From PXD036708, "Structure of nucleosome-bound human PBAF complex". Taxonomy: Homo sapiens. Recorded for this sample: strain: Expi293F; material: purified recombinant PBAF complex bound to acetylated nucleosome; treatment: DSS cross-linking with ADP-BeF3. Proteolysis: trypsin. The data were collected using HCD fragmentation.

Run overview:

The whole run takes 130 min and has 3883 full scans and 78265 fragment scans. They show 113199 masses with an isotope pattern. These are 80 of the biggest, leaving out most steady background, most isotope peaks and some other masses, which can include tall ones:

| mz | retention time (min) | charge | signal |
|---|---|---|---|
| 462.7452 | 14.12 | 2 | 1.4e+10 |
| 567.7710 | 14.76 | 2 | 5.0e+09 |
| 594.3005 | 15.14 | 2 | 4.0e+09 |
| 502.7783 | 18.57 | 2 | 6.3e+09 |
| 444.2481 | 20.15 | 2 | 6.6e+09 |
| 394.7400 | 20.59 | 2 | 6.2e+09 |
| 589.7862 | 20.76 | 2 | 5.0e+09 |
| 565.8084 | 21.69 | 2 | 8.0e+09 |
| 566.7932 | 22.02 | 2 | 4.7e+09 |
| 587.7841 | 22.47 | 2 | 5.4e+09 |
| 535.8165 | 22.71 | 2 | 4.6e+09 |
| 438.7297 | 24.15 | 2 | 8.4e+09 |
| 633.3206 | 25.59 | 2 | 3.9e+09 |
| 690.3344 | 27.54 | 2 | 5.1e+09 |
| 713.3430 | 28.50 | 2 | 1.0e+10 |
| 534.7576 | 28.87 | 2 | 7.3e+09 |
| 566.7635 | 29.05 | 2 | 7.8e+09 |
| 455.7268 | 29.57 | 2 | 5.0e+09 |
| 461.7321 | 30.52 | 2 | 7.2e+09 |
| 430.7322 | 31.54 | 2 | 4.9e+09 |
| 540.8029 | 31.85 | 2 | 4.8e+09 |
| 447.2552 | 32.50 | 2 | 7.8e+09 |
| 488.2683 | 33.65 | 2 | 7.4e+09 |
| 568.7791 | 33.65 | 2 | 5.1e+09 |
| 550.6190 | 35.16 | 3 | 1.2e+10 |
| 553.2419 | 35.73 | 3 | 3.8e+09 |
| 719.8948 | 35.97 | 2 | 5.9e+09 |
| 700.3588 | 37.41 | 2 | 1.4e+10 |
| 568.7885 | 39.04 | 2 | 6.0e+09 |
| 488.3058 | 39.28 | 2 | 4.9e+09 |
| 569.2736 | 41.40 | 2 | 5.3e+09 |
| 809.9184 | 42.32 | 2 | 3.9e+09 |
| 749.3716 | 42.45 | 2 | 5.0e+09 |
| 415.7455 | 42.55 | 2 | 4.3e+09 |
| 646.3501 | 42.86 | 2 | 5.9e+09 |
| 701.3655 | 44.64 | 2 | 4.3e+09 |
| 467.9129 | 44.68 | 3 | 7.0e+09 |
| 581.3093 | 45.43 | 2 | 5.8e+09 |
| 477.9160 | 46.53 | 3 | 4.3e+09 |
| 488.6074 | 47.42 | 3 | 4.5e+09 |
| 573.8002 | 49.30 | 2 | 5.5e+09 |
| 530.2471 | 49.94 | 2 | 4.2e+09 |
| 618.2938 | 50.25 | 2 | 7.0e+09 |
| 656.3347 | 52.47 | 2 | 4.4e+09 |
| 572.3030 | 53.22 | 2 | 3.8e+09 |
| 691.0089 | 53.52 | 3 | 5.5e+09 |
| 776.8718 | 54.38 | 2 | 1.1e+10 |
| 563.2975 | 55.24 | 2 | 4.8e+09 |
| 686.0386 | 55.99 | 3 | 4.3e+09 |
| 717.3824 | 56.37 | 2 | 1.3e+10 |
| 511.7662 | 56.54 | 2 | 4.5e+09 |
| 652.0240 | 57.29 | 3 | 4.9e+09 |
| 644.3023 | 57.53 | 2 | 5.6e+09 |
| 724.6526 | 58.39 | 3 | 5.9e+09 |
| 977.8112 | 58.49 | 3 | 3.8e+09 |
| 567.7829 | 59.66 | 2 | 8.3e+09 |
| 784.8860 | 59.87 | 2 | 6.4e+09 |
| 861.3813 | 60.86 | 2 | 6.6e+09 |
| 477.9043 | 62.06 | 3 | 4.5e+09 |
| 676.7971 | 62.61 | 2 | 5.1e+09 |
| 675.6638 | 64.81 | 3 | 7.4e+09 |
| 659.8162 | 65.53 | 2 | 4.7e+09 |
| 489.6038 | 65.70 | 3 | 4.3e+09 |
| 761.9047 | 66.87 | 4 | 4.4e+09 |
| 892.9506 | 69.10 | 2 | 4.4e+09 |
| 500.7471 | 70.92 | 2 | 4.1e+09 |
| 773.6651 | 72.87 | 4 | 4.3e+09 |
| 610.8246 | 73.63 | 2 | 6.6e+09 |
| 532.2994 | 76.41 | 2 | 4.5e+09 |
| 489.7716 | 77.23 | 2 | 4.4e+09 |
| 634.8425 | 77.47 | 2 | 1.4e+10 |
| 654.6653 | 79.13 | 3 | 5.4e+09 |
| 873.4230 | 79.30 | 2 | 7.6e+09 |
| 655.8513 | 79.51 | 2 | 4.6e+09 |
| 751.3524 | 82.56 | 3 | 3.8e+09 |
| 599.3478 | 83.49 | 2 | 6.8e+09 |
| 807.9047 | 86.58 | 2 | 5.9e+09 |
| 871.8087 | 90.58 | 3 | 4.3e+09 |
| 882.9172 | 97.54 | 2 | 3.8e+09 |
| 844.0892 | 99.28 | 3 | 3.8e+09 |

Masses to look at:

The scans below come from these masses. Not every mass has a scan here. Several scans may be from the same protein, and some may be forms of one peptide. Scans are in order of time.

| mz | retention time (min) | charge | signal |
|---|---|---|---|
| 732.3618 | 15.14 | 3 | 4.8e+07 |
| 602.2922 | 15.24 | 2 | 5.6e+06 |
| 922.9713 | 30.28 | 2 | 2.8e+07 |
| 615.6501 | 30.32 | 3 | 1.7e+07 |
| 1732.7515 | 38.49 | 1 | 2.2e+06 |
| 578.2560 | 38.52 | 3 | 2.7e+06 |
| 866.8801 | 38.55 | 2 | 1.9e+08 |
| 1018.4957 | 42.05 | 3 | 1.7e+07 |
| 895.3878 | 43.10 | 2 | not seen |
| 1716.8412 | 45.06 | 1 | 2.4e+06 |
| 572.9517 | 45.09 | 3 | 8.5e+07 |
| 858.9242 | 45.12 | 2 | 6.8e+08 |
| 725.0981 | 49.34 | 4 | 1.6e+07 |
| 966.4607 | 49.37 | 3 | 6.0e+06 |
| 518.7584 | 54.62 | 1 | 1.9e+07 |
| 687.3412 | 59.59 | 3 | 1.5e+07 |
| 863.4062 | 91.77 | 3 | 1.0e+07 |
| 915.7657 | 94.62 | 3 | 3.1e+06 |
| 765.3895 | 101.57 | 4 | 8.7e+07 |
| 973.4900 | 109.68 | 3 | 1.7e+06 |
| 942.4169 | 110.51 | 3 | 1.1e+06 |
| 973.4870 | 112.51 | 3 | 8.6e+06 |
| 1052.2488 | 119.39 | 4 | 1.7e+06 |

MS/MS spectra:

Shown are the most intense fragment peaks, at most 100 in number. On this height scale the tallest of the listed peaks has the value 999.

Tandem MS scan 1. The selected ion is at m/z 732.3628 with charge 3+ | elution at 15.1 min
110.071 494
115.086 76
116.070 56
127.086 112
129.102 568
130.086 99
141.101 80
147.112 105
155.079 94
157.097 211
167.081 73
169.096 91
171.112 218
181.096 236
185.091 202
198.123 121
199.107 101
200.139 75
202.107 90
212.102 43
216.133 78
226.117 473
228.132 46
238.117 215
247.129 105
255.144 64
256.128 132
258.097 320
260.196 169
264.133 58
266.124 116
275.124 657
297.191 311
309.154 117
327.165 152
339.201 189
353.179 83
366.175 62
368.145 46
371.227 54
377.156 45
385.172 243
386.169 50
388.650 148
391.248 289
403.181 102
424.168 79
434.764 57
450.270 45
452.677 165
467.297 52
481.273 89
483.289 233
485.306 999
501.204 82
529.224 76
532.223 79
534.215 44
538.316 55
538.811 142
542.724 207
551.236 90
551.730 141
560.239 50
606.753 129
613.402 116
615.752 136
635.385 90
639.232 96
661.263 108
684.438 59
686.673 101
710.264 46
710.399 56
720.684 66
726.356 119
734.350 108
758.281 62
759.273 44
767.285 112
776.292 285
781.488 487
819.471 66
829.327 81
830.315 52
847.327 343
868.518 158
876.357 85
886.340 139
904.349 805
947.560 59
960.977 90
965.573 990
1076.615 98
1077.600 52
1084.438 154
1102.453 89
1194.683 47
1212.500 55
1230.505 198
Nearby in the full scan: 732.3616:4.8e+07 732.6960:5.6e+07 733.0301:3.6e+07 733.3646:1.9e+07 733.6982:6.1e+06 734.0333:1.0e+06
Sequences that fit:
1) HHQEEDAGPTQPSPAKPQLK: firm, 99%
Annotation: 147.112: y1, 260.196: y2, 485.306: y4, 613.402: y5, 684.438: y6, 781.488: y7, 391.248: y7(2+), 868.518: y8, 434.764: y8(2+), 965.573: y9, 483.289: y9(2+), 1194.683: y11, 710.399: y14(2+), 960.977: y18(2+), 686.673: y19(3+), 275.124: b2, 403.181: b3, 532.223: b4, 661.263: b5, 776.292: b6, 388.650: b6(2+), 847.327: b7, 424.168: b7(2+), 904.349: b8, 452.677: b8(2+), 501.204: b9(2+), 1102.453: b10, 551.730: b10(2+), 1230.505: b11, 615.752: b11(2+), 129.102: y1-H2O, 130.086: y1-NH3, 371.227: y3-NH3, 467.297: y4-H2O, 947.560: y9-H2O, 538.316: y10-H2O(2+), 538.811: y10-NH3(2+), 385.172: b3-H2O, 758.281: b6-H2O, 759.273: b6-NH3, 886.340: b8-H2O, 1084.438: b10-H2O, 542.724: b10-H2O(2+), 1212.500: b11-H2O, 606.753: b11-H2O(2+), 247.129: a2, 876.357: a8, 726.356: precursor-H2O(3+), 127.086: int(GP-CO), 141.101: int(PA-CO), 155.079: int(GP), 157.097: int(PS-CO), 167.081: int(PS-H2O), 169.096: int(PA), 171.112: int(PT-CO), 181.096: int(PT-H2O), 185.091: int(PS), 198.123: int(QP-CO), 199.107: int(PT), 200.139: int(AK), 226.117: int(QP), 238.117: int(GPT-H2O), 256.128: int(GPT), 266.124: int(HQ), 297.191: int(PAK), 309.154: int(PTQ-H2O), 327.165: int(PTQ), 339.201: int(PQL), 353.179: int(PSPA), 481.273: int(PSPAK), 635.385: int(PAKPQL), 110.071: H immonium

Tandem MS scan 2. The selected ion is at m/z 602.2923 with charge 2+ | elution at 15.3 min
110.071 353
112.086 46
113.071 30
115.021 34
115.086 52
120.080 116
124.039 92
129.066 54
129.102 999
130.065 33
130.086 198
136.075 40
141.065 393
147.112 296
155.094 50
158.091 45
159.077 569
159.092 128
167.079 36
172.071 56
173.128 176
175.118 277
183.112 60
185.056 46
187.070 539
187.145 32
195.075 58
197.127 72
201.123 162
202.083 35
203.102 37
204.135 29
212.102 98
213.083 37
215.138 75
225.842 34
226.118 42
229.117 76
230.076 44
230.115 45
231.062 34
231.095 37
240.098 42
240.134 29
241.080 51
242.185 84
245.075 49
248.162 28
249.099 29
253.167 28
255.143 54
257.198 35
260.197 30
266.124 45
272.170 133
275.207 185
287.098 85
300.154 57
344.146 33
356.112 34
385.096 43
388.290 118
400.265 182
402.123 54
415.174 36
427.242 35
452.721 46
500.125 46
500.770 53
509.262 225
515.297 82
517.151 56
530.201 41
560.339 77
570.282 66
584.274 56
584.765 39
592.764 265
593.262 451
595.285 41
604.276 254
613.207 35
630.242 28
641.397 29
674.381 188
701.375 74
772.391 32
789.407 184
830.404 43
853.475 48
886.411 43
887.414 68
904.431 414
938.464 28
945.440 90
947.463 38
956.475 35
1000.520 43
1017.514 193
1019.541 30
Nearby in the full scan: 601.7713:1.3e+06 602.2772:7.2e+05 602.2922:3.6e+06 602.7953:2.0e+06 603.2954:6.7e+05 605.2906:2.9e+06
Sequences that fit:
1) GELDDNGDLKK: firm, 99%
Annotation: 147.112: y1, 275.207: y2, 388.290: y3, 560.339: y5, 674.381: y6, 789.407: y7, 904.431: y8, 452.721: y8(2+), 1017.514: y9, 509.262: y9(2+), 187.070: b2, 300.154: b3, 530.201: b5, 129.102: y1-H2O, 130.086: y1-NH3, 257.198: y2-H2O, 887.414: y8-NH3, 159.077: a2, 287.098: int(DNG), 344.146: int(LDD), 402.123: int(DDNG)

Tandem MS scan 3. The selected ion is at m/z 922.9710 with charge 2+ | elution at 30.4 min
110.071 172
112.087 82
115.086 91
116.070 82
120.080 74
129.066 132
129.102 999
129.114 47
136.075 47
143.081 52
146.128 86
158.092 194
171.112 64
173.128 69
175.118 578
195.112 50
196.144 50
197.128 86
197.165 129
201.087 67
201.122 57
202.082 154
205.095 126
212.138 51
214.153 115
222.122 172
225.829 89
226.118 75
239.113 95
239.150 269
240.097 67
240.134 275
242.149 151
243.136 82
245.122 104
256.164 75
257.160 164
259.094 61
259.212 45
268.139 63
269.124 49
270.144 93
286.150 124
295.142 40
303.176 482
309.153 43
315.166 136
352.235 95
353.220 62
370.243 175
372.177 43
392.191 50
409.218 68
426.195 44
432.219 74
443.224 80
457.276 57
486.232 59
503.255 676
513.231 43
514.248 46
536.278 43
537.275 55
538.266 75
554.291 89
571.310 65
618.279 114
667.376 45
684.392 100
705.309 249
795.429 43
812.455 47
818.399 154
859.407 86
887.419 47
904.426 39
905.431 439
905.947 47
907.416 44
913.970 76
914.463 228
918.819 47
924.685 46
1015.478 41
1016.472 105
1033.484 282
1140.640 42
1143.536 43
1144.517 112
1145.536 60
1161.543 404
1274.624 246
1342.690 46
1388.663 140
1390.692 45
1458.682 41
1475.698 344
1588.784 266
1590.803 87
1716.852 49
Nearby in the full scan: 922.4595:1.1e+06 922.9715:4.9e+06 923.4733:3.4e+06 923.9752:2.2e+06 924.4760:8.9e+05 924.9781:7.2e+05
Sequences that fit:
1) KQISNLQQSISDAEQR: firm, 99%
Annotation: 175.118: y1, 303.176: y2, 432.219: y3, 503.255: y4, 618.279: y5, 705.309: y6, 818.399: y7, 905.431: y8, 1033.484: y9, 1161.543: y10, 1274.624: y11, 1388.663: y12, 1475.698: y13, 1588.784: y14, 1716.852: y15, 257.160: b2, 370.243: b3, 457.276: b4, 571.310: b5, 684.392: b6, 812.455: b7, 1140.640: b10, 1342.690: b12, 158.092: y1-NH3, 286.150: y2-NH3, 486.232: y4-NH3, 887.419: y8-H2O, 1015.478: y9-H2O, 1016.472: y9-NH3, 1143.536: y10-H2O, 1144.517: y10-NH3, 1458.682: y13-NH3, 239.150: b2-H2O, 240.134: b2-NH3, 352.235: b3-H2O, 353.220: b3-NH3, 554.291: b5-NH3, 667.376: b6-NH3, 795.429: b7-NH3, 913.970: precursor-H2O(2+), 914.463: precursor-NH3(2+), 173.128: int(IS-CO), 201.087: int(AE), 201.122: int(IS), 202.082: int(SN), 214.153: int(QI-CO), 242.149: int(QI), 315.166: int(ISN), 443.224: int(QISN), 112.087: R-NH3 immonium, 129.114: R immonium

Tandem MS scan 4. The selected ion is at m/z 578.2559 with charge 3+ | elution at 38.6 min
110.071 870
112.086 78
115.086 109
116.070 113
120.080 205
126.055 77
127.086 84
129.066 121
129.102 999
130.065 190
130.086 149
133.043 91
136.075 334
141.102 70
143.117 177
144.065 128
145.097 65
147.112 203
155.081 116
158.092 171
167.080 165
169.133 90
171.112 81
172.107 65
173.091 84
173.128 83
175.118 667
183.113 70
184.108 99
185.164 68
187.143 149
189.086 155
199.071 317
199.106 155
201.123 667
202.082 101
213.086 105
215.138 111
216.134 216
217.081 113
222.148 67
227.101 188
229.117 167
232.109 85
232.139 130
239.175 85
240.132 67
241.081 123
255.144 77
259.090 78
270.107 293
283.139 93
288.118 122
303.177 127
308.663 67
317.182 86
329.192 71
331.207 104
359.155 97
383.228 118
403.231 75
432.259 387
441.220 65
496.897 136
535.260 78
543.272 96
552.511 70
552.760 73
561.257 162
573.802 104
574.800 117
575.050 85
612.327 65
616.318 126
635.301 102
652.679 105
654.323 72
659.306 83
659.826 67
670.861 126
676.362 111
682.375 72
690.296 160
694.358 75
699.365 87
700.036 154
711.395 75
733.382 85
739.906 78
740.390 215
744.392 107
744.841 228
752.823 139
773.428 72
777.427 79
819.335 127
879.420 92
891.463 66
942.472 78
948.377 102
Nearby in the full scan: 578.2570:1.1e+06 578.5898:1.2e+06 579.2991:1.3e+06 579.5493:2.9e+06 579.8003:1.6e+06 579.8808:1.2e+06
Sequences that fit:
1) DLSGGLGGQEEEEEQR: firm, 99%
Annotation: 175.118: y1, 303.177: y2, 561.257: y4, 690.296: y5, 819.335: y6, 948.377: y7, 752.823: y14(2+), 229.117: b2, 543.272: b6, 158.092: y1-NH3, 201.123: a2, 112.086: R-NH3 immonium

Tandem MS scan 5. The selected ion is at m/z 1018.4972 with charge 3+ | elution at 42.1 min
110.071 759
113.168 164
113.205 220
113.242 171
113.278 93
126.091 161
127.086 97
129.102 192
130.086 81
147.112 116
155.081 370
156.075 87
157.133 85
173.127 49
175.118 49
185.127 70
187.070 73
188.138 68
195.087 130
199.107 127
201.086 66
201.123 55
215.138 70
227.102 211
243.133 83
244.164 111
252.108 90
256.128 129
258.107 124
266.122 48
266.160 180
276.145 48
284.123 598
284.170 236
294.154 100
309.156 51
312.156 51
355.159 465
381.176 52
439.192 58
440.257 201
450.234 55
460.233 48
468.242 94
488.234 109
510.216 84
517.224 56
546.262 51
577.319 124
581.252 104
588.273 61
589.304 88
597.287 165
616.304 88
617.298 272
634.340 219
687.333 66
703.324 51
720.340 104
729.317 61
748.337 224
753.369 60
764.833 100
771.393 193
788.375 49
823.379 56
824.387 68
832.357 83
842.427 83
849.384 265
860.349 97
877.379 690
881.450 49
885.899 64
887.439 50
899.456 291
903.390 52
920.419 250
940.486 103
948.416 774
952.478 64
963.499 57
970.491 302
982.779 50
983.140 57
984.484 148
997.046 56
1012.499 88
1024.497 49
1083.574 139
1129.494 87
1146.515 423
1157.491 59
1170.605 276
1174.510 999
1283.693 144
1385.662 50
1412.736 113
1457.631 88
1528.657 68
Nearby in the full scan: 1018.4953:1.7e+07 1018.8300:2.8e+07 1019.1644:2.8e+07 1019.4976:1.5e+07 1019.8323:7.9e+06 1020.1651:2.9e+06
Sequences that fit:
1) RGSTSGAMEAPEPGEALELSLAGAHGHGVHK: firm, 99%
Annotation: 147.112: y1, 284.170: y2, 440.257: y4, 577.319: y5, 634.340: y6, 771.393: y7, 842.427: y8, 899.456: y9, 450.234: y9(2+), 970.491: y10, 1083.574: y11, 1170.605: y12, 1283.693: y13, 1412.736: y14, 940.486: y19(2+), 546.262: b6, 617.298: b7, 309.156: b7(2+), 748.337: b8, 877.379: b9, 439.192: b9(2+), 948.416: b10, 1174.510: b12, 1457.631: b15, 729.317: b15(2+), 1528.657: b16, 764.833: b16(2+), 885.899: b18(2+), 1385.662: b29(2+), 129.102: y1-H2O, 130.086: y1-NH3, 266.160: y2-H2O, 860.349: b9-NH3, 1157.491: b12-NH3, 589.304: a7, 720.340: a8, 849.384: a9, 920.419: a10, 1146.515: a12, 1012.499: precursor-H2O(3+), 127.086: int(PG-CO), 155.081: int(PG), 157.133: int(AL-CO), 173.127: int(LS-CO), 185.127: int(AL), 187.070: int(GE), 195.087: int(HG), 199.107: int(PE-CO), 201.086: int(EA), 201.123: int(LS), 215.138: int(LE-CO), 227.102: int(PE), 243.133: int(LE), 252.108: int(GHG), 258.107: int(GEA), 266.122: int(GAH), 284.123: int(EPG), 294.154: int(HGV), 355.159: int(PGEA), 381.176: int(PEPG), 468.242: int(PGEAL), 510.216: int(PEPGE), 581.252: int(PEPGEA), 597.287: int(PGEALE), 110.071: H immonium

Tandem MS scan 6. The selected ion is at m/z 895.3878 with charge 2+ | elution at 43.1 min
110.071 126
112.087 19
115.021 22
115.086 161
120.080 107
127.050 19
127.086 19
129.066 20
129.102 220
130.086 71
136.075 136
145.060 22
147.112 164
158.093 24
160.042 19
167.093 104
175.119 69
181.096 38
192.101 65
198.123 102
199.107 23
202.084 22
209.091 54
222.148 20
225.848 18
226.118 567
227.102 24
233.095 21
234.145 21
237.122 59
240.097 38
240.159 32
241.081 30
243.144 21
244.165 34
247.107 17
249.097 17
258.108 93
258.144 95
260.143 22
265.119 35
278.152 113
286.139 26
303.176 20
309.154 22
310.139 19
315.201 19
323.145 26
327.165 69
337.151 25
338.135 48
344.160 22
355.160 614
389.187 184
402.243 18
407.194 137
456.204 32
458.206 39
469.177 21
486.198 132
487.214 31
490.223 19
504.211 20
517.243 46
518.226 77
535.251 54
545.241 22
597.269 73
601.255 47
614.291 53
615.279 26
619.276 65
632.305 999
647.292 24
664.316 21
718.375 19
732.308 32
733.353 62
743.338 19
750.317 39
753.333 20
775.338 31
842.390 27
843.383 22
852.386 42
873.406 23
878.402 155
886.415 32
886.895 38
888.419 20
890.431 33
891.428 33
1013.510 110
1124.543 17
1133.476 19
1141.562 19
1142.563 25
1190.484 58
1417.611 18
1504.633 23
Against scan 4, this peptide measures about 57.02 Da heavier. Shared peaks include that scan's y1 and y2. Moved by the same mass: that scan's b2 to 286.139.
Sequences that fit:
1) (cam)-DLSGGLGGQEEEEEQR: fair, 65%
Annotation: 175.119: y1, 303.176: y2, 1133.476: y9, 1190.484: y10, 1417.611: y13, 1504.633: y14, 286.139: b2, 487.214: b5, 842.390: b9, 158.093: y1-NH3, 355.160: b3-H2O, 145.060: a1, 258.144: a2, 112.087: R-NH3 immonium

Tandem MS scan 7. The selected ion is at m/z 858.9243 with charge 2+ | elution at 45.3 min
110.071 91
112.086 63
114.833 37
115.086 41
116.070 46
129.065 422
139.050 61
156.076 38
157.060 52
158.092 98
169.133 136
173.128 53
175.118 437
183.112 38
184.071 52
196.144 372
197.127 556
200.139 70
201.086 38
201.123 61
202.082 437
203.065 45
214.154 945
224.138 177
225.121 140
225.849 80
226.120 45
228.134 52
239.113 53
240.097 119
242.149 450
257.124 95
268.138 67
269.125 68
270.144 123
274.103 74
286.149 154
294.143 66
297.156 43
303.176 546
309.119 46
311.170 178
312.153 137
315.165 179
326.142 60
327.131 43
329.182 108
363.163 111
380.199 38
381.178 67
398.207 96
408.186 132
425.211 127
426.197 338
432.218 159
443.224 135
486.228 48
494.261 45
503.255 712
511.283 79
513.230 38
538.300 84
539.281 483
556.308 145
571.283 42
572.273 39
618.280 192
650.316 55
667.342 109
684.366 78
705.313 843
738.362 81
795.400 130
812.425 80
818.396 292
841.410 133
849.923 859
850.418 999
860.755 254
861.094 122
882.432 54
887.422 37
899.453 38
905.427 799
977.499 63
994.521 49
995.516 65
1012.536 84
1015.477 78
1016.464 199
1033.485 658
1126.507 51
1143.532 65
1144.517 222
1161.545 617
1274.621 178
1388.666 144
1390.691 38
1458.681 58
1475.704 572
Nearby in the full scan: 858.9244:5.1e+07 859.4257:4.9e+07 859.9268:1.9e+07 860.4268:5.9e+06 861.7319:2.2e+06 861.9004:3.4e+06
Against scan 3, this peptide measures about 128.09 Da lighter. Recurring here: that scan's y6, y7, y8, y9, y10, y11, y12 and y13. Shifted by that mass: that scan's b3 to 242.149 (b2 here), b4 to 329.182 (b3 here), b5 to 443.224 (b4 here), b6 to 556.308 (b5 here), b7 to 684.366 (b6 here).
Sequences that fit:
1) QISNLQQSISDAEQR: firm, 99%
Annotation: 175.118: y1, 303.176: y2, 432.218: y3, 503.255: y4, 618.280: y5, 705.313: y6, 818.396: y7, 905.427: y8, 1033.485: y9, 1161.545: y10, 1274.621: y11, 1388.666: y12, 1475.704: y13, 738.362: y13(2+), 242.149: b2, 329.182: b3, 443.224: b4, 556.308: b5, 684.366: b6, 812.425: b7, 899.453: b8, 1012.536: b9, 158.092: y1-NH3, 286.149: y2-NH3, 486.228: y4-NH3, 887.422: y8-H2O, 1015.477: y9-H2O, 1016.464: y9-NH3, 1143.532: y10-H2O, 1144.517: y10-NH3, 572.273: y10-H2O(2+), 1458.681: y13-NH3, 224.138: b2-H2O, 225.121: b2-NH3, 311.170: b3-H2O, 312.153: b3-NH3, 425.211: b4-H2O, 426.197: b4-NH3, 538.300: b5-H2O, 539.281: b5-NH3, 667.342: b6-NH3, 795.400: b7-NH3, 882.432: b8-NH3, 994.521: b9-H2O, 995.516: b9-NH3, 214.154: a2, 849.923: precursor-H2O(2+), 850.418: precursor-NH3(2+), 173.128: int(IS-CO), 183.112: int(IS-H2O), 184.071: int(SN-H2O), 200.139: int(NL-CO), 201.086: int(AE), 201.123: int(IS), 202.082: int(SN), 203.065: int(SD), 228.134: int(NL), 257.124: int(QQ), 274.103: int(SDA), 297.156: int(ISN-H2O), 315.165: int(ISN), 112.086: R-NH3 immonium

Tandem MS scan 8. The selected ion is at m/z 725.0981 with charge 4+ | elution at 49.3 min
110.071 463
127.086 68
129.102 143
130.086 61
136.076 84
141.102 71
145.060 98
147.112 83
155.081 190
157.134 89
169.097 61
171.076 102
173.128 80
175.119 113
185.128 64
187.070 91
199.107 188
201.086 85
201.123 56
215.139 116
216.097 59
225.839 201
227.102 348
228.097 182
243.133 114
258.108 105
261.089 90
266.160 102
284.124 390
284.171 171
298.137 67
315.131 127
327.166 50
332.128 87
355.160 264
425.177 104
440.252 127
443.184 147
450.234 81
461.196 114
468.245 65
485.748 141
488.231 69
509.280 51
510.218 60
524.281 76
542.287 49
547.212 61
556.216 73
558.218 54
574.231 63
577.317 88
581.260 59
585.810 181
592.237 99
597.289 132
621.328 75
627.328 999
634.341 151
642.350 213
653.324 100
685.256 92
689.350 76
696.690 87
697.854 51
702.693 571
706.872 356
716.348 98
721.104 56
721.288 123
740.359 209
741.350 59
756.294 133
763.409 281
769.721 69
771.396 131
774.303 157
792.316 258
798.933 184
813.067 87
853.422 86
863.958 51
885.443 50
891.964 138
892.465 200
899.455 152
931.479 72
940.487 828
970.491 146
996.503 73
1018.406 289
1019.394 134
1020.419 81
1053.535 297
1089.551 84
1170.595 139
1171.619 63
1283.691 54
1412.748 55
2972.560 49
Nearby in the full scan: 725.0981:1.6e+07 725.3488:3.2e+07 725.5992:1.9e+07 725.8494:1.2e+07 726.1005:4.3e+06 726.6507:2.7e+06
Compared with scan 5, the neutral mass is about 156.11 Da lighter. Shared peaks include that scan's y7, y9, y9(2+), y10, y12, y13, y14 and y19(2+). Moved by the same mass: that scan's b7 to 461.196 (b6 here), b8 to 592.237 (b7 here), b9 to 721.288 (b8 here), b10 to 792.316 (b9 here), b12 to 1018.406 (b11 here).
Sequences that fit:
1) GSTSGAMEAPEPGEALELSLAGAHGHGVHK: firm, 99%
Annotation: 147.112: y1, 284.171: y2, 577.317: y5, 634.341: y6, 771.396: y7, 899.455: y9, 450.234: y9(2+), 970.491: y10, 485.748: y10(2+), 542.287: y11(2+), 1170.595: y12, 585.810: y12(2+), 1283.691: y13, 642.350: y13(2+), 1412.748: y14, 706.872: y14(2+), 763.409: y15(2+), 509.280: y15(3+), 798.933: y16(2+), 891.964: y18(2+), 940.487: y19(2+), 627.328: y19(3+), 1053.535: y21(2+), 702.693: y21(3+), 813.067: y24(3+), 145.060: b2, 461.196: b6, 592.237: b7, 721.288: b8, 792.316: b9, 1018.406: b11, 129.102: y1-H2O, 130.086: y1-NH3, 266.160: y2-H2O, 931.479: y19-H2O(2+), 996.503: y20-NH3(2+), 228.097: b3-H2O, 315.131: b4-H2O, 443.184: b6-H2O, 574.231: b7-H2O, 774.303: b9-H2O, 127.086: int(PG-CO), 141.102: int(AP-CO), 155.081: int(PG), 157.134: int(AL-CO), 169.097: int(AP), 173.128: int(LS-CO), 185.128: int(AL), 187.070: int(GE), 199.107: int(PE-CO), 201.086: int(EA), 201.123: int(LS), 215.139: int(LE-CO), 216.097: int(SGA), 227.102: int(PE), 243.133: int(LE), 258.108: int(GEA), 261.089: int(ME), 284.124: int(EPG), 298.137: int(EAP), 332.128: int(AME), 355.160: int(PGEA), 468.245: int(PGEAL), 510.218: int(PEPGE), 597.289: int(PGEALE), 110.071: H immonium, 892.465: y18(2+) iso1

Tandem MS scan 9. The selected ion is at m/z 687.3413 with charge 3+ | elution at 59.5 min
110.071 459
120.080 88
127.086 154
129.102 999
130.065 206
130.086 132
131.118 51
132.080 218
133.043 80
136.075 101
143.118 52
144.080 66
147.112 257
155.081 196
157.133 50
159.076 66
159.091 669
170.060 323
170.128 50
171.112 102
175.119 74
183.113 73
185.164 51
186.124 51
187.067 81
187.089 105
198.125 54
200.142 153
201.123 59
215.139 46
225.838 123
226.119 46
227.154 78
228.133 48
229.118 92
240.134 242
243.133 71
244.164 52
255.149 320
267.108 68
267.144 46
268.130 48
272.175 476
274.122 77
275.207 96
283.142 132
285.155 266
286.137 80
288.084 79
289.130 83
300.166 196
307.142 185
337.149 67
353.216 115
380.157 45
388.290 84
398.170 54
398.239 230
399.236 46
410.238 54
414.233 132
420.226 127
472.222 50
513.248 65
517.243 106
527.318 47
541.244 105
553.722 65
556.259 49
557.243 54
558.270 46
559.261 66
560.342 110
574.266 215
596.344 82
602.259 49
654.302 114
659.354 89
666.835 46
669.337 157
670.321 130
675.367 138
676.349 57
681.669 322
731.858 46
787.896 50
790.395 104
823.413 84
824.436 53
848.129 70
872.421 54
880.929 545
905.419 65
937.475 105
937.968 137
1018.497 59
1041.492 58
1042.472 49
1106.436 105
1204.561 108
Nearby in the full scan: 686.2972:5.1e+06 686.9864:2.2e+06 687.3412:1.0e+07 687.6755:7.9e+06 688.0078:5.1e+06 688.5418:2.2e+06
Relative to scan 2, this peptide measures about 856.43 Da heavier. Recurring here: that scan's y1, y2, y3 and y5. Shifted by that mass, divided by the ion's charge: that scan's y8(2+) to 880.929 (y16(2+) here), y9(2+) to 937.475 (y17(2+) here).
Sequences that fit:
1) WLDALEKGELDDN(deam)GDLKK: firm, 98%
Annotation: 147.112: y1, 275.207: y2, 388.290: y3, 560.342: y5, 675.367: y6, 790.395: y7, 905.419: y8, 1018.497: y9, 1204.561: y11, 666.835: y12(2+), 787.896: y14(2+), 823.413: y15(2+), 880.929: y16(2+), 937.475: y17(2+), 300.166: b2, 129.102: y1-H2O, 130.086: y1-NH3, 872.421: y16-NH3(2+), 513.248: b9-NH3(2+), 272.175: a2, 681.669: precursor-NH3(3+), 286.137: int(GDL), 288.084: int(DN(deam)G), 414.233: int(GDLK), 159.091: W immonium

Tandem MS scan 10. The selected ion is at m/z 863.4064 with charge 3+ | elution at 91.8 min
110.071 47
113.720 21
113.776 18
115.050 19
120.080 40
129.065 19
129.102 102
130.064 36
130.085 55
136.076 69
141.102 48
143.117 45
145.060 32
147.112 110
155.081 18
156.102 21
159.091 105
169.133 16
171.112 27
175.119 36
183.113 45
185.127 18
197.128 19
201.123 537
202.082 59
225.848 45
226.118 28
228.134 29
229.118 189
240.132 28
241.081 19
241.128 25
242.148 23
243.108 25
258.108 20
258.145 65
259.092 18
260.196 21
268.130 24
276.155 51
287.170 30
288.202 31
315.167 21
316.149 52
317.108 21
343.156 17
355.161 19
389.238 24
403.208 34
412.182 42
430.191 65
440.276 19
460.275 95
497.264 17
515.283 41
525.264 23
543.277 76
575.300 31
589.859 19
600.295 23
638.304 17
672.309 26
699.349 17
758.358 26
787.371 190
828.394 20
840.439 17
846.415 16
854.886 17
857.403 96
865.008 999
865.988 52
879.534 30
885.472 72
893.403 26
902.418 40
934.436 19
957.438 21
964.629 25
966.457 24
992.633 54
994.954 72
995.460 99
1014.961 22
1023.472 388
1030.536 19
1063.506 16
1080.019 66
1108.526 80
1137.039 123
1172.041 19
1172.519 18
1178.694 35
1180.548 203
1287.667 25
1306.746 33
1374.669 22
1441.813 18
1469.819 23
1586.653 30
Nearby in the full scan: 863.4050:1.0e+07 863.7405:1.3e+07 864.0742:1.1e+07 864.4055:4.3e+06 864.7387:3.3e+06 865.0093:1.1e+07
Compared with scan 4, the neutral mass is about 855.45 Da heavier. The peaks in common include that scan's b2 and b6. Moved by the same mass, divided by the ion's charge: scan 4's y14(2+) to 1180.548 (y21(2+) here).
Sequences that fit:
1) DLSGGLGGQEEEEEQRWLDALEK: firm, 99%
Annotation: 147.112: y1, 276.155: y2, 389.238: y3, 460.275: y4, 575.300: y5, 1287.667: y10, 902.418: y14(2+), 966.457: y15(2+), 994.954: y16(2+), 1023.472: y17(2+), 1080.019: y18(2+), 1108.526: y19(2+), 1137.039: y20(2+), 758.358: y20(3+), 1180.548: y21(2+), 787.371: y21(3+), 229.118: b2, 316.149: b3, 430.191: b5, 543.277: b6, 600.295: b7, 129.102: y1-H2O, 130.085: y1-NH3, 258.145: y2-H2O, 957.438: y15-H2O(2+), 1014.961: y17-NH3(2+), 1172.041: y21-NH3(2+), 355.161: b4-H2O, 412.182: b5-H2O, 525.264: b6-H2O, 201.123: a2, 515.283: a6, 857.403: precursor-H2O(3+), 115.050: int(GG), 143.117: int(GL-CO), 145.060: int(SG), 171.112: int(GL), 185.127: int(AL), 202.082: int(SGG), 228.134: int(GGL), 241.081: int(EE-H2O), 243.108: int(GGQ), 258.108: int(QE), 259.092: int(EE), 315.167: int(LSGG), 159.091: W immonium, 995.460: y16(2+) iso1

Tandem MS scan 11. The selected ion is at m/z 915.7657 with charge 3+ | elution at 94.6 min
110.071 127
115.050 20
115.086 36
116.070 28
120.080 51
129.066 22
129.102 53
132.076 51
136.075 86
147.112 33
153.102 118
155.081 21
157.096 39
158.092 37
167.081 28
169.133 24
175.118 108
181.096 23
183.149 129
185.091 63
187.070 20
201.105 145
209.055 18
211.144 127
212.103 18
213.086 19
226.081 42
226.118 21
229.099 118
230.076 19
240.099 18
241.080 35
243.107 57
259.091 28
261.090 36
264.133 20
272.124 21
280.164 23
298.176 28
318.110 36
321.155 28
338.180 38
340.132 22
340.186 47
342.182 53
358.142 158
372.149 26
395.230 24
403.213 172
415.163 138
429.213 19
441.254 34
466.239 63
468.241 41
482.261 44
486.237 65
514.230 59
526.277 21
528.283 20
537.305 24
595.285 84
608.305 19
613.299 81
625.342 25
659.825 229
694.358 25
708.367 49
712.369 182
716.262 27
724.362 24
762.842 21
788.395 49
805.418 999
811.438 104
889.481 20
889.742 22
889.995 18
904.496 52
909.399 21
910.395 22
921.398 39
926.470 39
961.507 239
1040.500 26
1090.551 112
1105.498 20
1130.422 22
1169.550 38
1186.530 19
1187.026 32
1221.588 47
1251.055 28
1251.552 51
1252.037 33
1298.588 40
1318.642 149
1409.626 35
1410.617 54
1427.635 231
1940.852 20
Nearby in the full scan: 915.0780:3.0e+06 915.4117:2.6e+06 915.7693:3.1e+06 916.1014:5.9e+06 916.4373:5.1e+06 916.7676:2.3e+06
Sequences that fit:
1) SPSPLMVVDNEEEPMEGVPLEQYR: good, 90%
Annotation: 175.118: y1, 338.180: y2, 466.239: y3, 595.285: y4, 708.367: y5, 805.418: y6, 403.213: y6(2+), 904.496: y7, 961.507: y8, 1090.551: y9, 1221.588: y10, 1318.642: y11, 659.825: y11(2+), 185.091: b2, 272.124: b3, 482.261: b5, 613.299: b6, 712.369: b7, 811.438: b8, 926.470: b9, 1040.500: b10, 1169.550: b11, 1298.588: b12, 1427.635: b13, 1940.852: b18, 158.092: y1-NH3, 321.155: y2-NH3, 788.395: y6-NH3, 167.081: b2-H2O, 694.358: b7-H2O, 1409.626: b13-H2O, 1410.617: b13-NH3, 157.096: a2, 183.149: int(PL-CO), 187.070: int(EG), 201.105: int(PM-CO), 211.144: int(PL), 229.099: int(PM), 230.076: int(DN), 241.080: int(EE-H2O), 259.091: int(EE), 261.090: int(ME), 280.164: int(SPL-H2O), 298.176: int(SPL), 318.110: int(MEG), 340.132: int(EPM-H2O), 340.186: int(PLE), 342.182: int(PLM), 358.142: int(EPM), 395.230: int(PSPL), 415.163: int(PMEG), 429.213: int(SPLM), 441.254: int(PLMV), 468.241: int(PLEQ), 514.230: int(PMEGV), 136.075: Y immonium

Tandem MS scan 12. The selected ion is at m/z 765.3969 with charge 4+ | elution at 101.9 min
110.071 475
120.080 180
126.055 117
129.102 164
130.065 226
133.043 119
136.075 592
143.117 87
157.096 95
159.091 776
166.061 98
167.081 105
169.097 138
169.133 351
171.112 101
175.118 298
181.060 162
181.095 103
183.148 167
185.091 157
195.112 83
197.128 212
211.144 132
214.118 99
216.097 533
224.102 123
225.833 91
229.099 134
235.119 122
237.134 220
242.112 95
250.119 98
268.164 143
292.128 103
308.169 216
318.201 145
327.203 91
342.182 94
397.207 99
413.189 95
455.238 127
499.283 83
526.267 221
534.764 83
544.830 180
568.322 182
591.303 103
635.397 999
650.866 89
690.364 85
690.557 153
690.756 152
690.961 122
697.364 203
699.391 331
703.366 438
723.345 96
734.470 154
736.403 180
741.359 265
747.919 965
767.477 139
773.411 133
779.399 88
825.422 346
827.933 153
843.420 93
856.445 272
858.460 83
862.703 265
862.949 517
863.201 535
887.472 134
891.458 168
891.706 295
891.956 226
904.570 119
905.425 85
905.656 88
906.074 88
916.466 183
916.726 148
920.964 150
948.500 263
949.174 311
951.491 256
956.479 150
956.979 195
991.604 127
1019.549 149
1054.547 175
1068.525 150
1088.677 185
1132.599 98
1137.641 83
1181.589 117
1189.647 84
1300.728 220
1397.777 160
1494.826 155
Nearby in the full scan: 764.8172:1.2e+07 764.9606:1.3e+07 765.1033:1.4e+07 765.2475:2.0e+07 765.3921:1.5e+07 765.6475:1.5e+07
Sequences that fit:
1) SQPSPMLPLPVAEGC(cam)PPPALTEEMLLKR: good, 90%
Annotation: 175.118: y1, 1019.549: y8, 1300.728: y11, 650.866: y11(2+), 1397.777: y12, 699.391: y12(2+), 1494.826: y13, 747.919: y13(2+), 827.933: y14(2+), 856.445: y15(2+), 920.964: y16(2+), 956.479: y17(2+), 1054.547: y19(2+), 703.366: y19(3+), 773.411: y21(3+), 948.500: y26(3+), 216.097: b2, 741.359: b7, 951.491: b9, 723.345: b7-H2O, 268.164: int(PVA), 342.182: int(PML), 397.207: int(PVAE), 526.267: int(PSPML), 133.043: C(cam) immonium, 956.979: y17(2+) iso1

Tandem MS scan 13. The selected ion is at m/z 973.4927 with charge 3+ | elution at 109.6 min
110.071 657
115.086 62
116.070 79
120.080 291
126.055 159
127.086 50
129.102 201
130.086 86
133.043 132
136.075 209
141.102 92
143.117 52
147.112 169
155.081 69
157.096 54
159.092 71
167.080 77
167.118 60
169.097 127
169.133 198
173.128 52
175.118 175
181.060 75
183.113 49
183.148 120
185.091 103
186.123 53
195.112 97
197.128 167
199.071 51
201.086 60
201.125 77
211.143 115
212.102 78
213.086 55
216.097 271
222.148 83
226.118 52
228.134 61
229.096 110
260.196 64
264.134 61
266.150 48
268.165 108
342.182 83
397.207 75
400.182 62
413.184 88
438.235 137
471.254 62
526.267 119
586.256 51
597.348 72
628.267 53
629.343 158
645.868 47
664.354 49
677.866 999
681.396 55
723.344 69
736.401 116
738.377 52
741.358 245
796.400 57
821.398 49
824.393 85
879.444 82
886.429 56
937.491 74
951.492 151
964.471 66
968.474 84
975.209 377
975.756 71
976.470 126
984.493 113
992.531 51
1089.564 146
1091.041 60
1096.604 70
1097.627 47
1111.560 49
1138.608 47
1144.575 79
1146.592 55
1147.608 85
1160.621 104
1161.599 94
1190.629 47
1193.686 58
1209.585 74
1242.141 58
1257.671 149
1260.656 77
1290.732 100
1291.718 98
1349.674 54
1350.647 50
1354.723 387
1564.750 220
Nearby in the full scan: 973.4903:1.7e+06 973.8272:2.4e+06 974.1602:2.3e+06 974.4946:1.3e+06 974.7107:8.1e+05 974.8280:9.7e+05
Compared with scan 12, this peptide measures about 140.10 Da lighter. The peaks in common include that scan's b2, b7 and b9. Shifted by that mass, divided by the ion's charge: scan 12's y8 to 879.444 (y7 here), y11 to 1160.621 (y10 here), y12 to 1257.671 (y11 here), y12(2+) to 629.343 (y11(2+) here), y13 to 1354.723 (y12 here).
Sequences that fit:
1) SQPSPMLPLPVAEGC(cam)PPPALTEEM(ox)LLK: firm, 99%
Annotation: 147.112: y1, 260.196: y2, 879.444: y7, 992.531: y8, 1160.621: y10, 1257.671: y11, 629.343: y11(2+), 1354.723: y12, 677.866: y12(2+), 886.429: y16(2+), 984.493: y18(2+), 1089.564: y20(2+), 216.097: b2, 400.182: b4, 741.358: b7, 951.492: b9, 1147.608: b11, 1564.750: b15, 129.102: y1-H2O, 130.086: y1-NH3, 1290.732: y12-CH4SO, 645.868: y12-CH4SO(2+), 199.071: b2-NH3, 723.344: b7-H2O, 266.150: int(PPA), 268.165: int(PVA), 342.182: int(PML), 397.207: int(PVAE), 413.184: int(PSPM), 526.267: int(PSPML), 133.043: C(cam) immonium

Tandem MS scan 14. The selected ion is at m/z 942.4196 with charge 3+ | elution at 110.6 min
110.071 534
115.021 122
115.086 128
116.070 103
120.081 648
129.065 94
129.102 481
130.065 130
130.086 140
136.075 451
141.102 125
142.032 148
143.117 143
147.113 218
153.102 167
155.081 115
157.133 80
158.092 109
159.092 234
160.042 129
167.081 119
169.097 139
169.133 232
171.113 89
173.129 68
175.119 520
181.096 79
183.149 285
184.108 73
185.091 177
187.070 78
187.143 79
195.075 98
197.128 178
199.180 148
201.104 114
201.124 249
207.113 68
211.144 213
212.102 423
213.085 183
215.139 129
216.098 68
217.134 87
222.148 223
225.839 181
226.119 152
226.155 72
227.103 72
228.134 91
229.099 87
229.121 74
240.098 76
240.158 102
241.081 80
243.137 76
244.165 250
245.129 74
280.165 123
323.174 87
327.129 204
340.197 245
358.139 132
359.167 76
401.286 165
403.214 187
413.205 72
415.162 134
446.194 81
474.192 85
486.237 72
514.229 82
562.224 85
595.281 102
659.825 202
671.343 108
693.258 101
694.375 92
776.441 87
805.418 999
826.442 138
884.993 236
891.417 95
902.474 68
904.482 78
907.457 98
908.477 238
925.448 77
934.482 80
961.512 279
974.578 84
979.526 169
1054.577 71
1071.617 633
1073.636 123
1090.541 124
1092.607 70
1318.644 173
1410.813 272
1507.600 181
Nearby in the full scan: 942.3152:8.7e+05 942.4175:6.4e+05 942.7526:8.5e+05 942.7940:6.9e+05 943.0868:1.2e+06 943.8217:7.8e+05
Against scan 11, this peptide measures about 79.96 Da heavier. Recurring here: that scan's y4, y6, y6(2+), y7, y8, y9, y11 and y11(2+). Shifted by that mass: that scan's b5 to 562.224, b6 to 693.258, b8 to 891.417, b13 to 1507.600.
Sequences that fit:
1) SPS(ph)PLMVVDNEEEPMEGVPLEQYR: tentative, 60%
2) S(ph)PSPLMVVDNEEEPMEGVPLEQYR: speculative, 25%
The site of the modification is ambiguous.
Annotation, taking the likeliest candidate: 175.119: y1, 595.281: y4, 805.418: y6, 403.214: y6(2+), 904.482: y7, 961.512: y8, 1090.541: y9, 1318.644: y11, 659.825: y11(2+), 185.091: b2, 562.224: b5, 693.258: b6, 891.417: b8, 1507.600: b13, 158.092: y1-NH3, 167.081: b2-H2O, 358.139: int(EPM), 415.162: int(PMEG), 514.229: int(PMEGV), 136.075: Y immonium

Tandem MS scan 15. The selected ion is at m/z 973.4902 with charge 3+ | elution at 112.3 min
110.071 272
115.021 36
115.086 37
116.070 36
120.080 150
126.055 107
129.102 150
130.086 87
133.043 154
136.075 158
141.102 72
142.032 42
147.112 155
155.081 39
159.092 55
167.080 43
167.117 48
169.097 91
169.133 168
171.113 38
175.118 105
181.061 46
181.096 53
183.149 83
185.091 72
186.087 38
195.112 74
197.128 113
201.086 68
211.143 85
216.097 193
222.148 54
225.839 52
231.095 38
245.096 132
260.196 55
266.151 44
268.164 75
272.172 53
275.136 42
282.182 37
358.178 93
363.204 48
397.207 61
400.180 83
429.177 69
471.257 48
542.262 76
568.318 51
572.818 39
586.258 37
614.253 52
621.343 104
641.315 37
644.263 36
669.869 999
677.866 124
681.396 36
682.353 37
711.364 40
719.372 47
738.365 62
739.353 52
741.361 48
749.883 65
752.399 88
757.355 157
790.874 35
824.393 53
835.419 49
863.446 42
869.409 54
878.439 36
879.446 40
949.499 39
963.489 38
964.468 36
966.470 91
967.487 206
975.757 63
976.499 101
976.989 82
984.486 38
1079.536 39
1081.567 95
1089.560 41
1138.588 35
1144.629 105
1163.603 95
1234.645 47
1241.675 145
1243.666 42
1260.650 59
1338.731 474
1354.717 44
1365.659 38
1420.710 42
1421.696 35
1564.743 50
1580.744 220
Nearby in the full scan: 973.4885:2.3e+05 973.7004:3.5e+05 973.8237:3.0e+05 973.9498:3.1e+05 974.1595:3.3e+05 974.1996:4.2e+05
The same precursor as scan 13, but 3 min later. A modification may sit on another residue here, which would move the fragments between the two sites. Recurring here: that scan's b2, b4, y1 and y2.
Sequences that fit:
1) SQPSPM(ox)LPLPVAEGC(cam)PPPALTEEMLLK: firm, 99%
Annotation: 147.112: y1, 260.196: y2, 863.446: y7, 1144.629: y10, 572.818: y10(2+), 1241.675: y11, 621.343: y11(2+), 1338.731: y12, 669.869: y12(2+), 749.883: y13(2+), 878.439: y16(2+), 976.499: y18(2+), 1081.567: y20(2+), 216.097: b2, 400.180: b4, 644.263: b6, 757.355: b7, 967.487: b9, 1163.603: b11, 1234.645: b12, 1420.710: b14, 1580.744: b15, 129.102: y1-H2O, 130.086: y1-NH3, 741.361: y13-NH3(2+), 739.353: b7-H2O, 141.102: int(PA-CO), 167.080: int(PS-H2O), 167.117: int(PP-CO), 169.097: int(PA), 169.133: int(PV-CO), 171.113: int(VA), 183.149: int(LP-CO), 185.091: int(PS), 195.112: int(PP), 197.128: int(PV), 201.086: int(AE), 211.143: int(LP), 231.095: int(TE), 245.096: int(PM(ox)), 266.151: int(PPA), 268.164: int(PVA), 282.182: int(PAL), 358.178: int(PM(ox)L), 363.204: int(PPPA), 397.207: int(PVAE), 429.177: int(PSPM(ox)), 542.262: int(PSPM(ox)L), 568.318: int(PM(ox)LPL), 641.315: int(PALTEE), 133.043: C(cam) immonium

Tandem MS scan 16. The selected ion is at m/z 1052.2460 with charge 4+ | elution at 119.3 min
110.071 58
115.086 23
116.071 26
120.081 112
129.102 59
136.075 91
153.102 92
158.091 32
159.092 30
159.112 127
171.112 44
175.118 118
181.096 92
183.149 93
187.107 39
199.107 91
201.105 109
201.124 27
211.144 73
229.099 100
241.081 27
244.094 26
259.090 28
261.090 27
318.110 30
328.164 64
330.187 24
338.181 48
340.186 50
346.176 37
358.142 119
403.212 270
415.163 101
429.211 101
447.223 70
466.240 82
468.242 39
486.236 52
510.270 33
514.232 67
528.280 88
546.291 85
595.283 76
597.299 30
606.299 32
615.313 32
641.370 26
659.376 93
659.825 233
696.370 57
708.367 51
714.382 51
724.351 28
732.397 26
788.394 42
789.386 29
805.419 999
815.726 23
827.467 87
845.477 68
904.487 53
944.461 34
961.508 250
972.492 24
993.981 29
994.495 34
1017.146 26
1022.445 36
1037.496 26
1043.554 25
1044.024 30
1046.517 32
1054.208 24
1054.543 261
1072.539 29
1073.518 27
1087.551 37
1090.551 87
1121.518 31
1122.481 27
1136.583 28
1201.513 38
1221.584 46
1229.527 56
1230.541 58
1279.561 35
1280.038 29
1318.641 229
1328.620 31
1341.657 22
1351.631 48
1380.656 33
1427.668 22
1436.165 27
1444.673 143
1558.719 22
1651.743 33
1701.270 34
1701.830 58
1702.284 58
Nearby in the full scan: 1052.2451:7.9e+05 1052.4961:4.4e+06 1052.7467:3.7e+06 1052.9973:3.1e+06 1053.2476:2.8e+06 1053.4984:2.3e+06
Sequences that fit:
1) SVPTFTVIPEGPRSPS(ph)PLMVVDNEEEPMEGVPLEQYR: tentative, 40%
2) SVPTFTVIPEGPRS(ph)PSPLMVVDNEEEPMEGVPLEQYR: tentative, 40%
The site of the modification is ambiguous.
Annotation, taking the likeliest candidate: 175.118: y1, 338.181: y2, 466.240: y3, 595.283: y4, 708.367: y5, 805.419: y6, 403.212: y6(2+), 904.487: y7, 961.508: y8, 1090.551: y9, 1221.584: y10, 1318.641: y11, 659.825: y11(2+), 724.351: y12(2+), 187.107: b2, 732.397: b7, 845.477: b8, 1037.496: b19(2+), 1136.583: b21(2+), 1444.673: b26(2+), 1558.719: b28(2+), 1651.743: b30(2+), 1701.270: b31(2+), 158.091: y1-NH3, 346.176: y5-NH3(2+), 788.394: y6-NH3, 1072.539: y9-H2O, 1073.518: y9-NH3, 615.313: b6-H2O, 714.382: b7-H2O, 827.467: b8-H2O, 1436.165: b26-NH3(2+), 159.112: a2, 171.112: int(PT-CO), 181.096: int(PT-H2O), 183.149: int(IP-CO), 199.107: int(PT), 201.105: int(PM-CO), 201.124: int(TV), 211.144: int(IP), 229.099: int(PM), 241.081: int(EE-H2O), 244.094: int(NE), 259.090: int(EE), 261.090: int(ME), 318.110: int(MEG), 340.186: int(IPE), 358.142: int(EPM), 415.163: int(PMEG), 447.223: int(PTFT), 468.242: int(PLEQ), 514.232: int(PMEGV), 546.291: int(PTFTV), 659.376: int(PTFTVI), 120.081: F immonium, 136.075: Y immonium

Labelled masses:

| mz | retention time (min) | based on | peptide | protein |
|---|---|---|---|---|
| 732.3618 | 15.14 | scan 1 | HHQEEDAGPTQPSPAKPQLK | INO80B |
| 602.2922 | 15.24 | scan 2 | GELDDNGDLKK | INO80B |
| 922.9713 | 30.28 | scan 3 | KQISNLQQSISDAEQR | KRT1 (or a close relative), a contaminant |
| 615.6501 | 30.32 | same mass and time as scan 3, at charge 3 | KQISNLQQSISDAEQR | KRT1 (or a close relative), a contaminant |
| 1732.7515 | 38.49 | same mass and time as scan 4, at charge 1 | DLSGGLGGQEEEEEQR | INO80B |
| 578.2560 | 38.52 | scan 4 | DLSGGLGGQEEEEEQR | INO80B |
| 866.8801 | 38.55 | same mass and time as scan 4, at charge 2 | DLSGGLGGQEEEEEQR | INO80B |
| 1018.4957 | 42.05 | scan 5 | RGSTSGAMEAPEPGEALELSLAGAHGHGVHK | INO80B |
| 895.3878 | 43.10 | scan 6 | (cam)-DLSGGLGGQEEEEEQR (uncertain) | INO80B, if the peptide is right |
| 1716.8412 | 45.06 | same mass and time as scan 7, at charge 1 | QISNLQQSISDAEQR | KRT1 (or a close relative), a contaminant |
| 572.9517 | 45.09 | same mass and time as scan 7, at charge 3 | QISNLQQSISDAEQR | KRT1 (or a close relative), a contaminant |
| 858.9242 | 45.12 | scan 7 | QISNLQQSISDAEQR | KRT1 (or a close relative), a contaminant |
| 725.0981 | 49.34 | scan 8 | GSTSGAMEAPEPGEALELSLAGAHGHGVHK | INO80B |
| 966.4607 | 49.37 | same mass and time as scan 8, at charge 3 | GSTSGAMEAPEPGEALELSLAGAHGHGVHK | INO80B |
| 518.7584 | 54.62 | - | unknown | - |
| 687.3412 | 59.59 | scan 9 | WLDALEKGELDDN(deam)GDLKK | INO80B |
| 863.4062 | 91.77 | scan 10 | DLSGGLGGQEEEEEQRWLDALEK | INO80B |
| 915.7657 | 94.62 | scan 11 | SPSPLMVVDNEEEPMEGVPLEQYR | INO80B |
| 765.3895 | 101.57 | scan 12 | SQPSPMLPLPVAEGC(cam)PPPALTEEMLLKR | INO80B |
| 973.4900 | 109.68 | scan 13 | SQPSPMLPLPVAEGC(cam)PPPALTEEM(ox)LLK | INO80B |
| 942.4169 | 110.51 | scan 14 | SPS(ph)PLMVVDNEEEPMEGVPLEQYR (site uncertain) | INO80B |
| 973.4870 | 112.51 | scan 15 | SQPSPM(ox)LPLPVAEGC(cam)PPPALTEEMLLK | INO80B |
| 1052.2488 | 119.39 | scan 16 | SVPTFTVIPEGPRSPS(ph)PLMVVDNEEEPMEGVPLEQYR (only a guess) | INO80B, if the peptide is right |

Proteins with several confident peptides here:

- Scans 1, 2, 4, 5, 8, 9, 10, 11, 12, 13, 14 and 15: 10 peptides of INO80 complex subunit B (INO80B, Q9C086). These scans cover residues 7-37, 51-70, 97-120, 136-169 and 189-216 of its 356 residues. Scans 6 and 16 may belong here too.
- Scans 3 and 7: 2 peptides of Keratin, type II cytoskeletal 1 (KRT1, P04264), a common contaminant. These scans cover residues 417-432 of its 644 residues.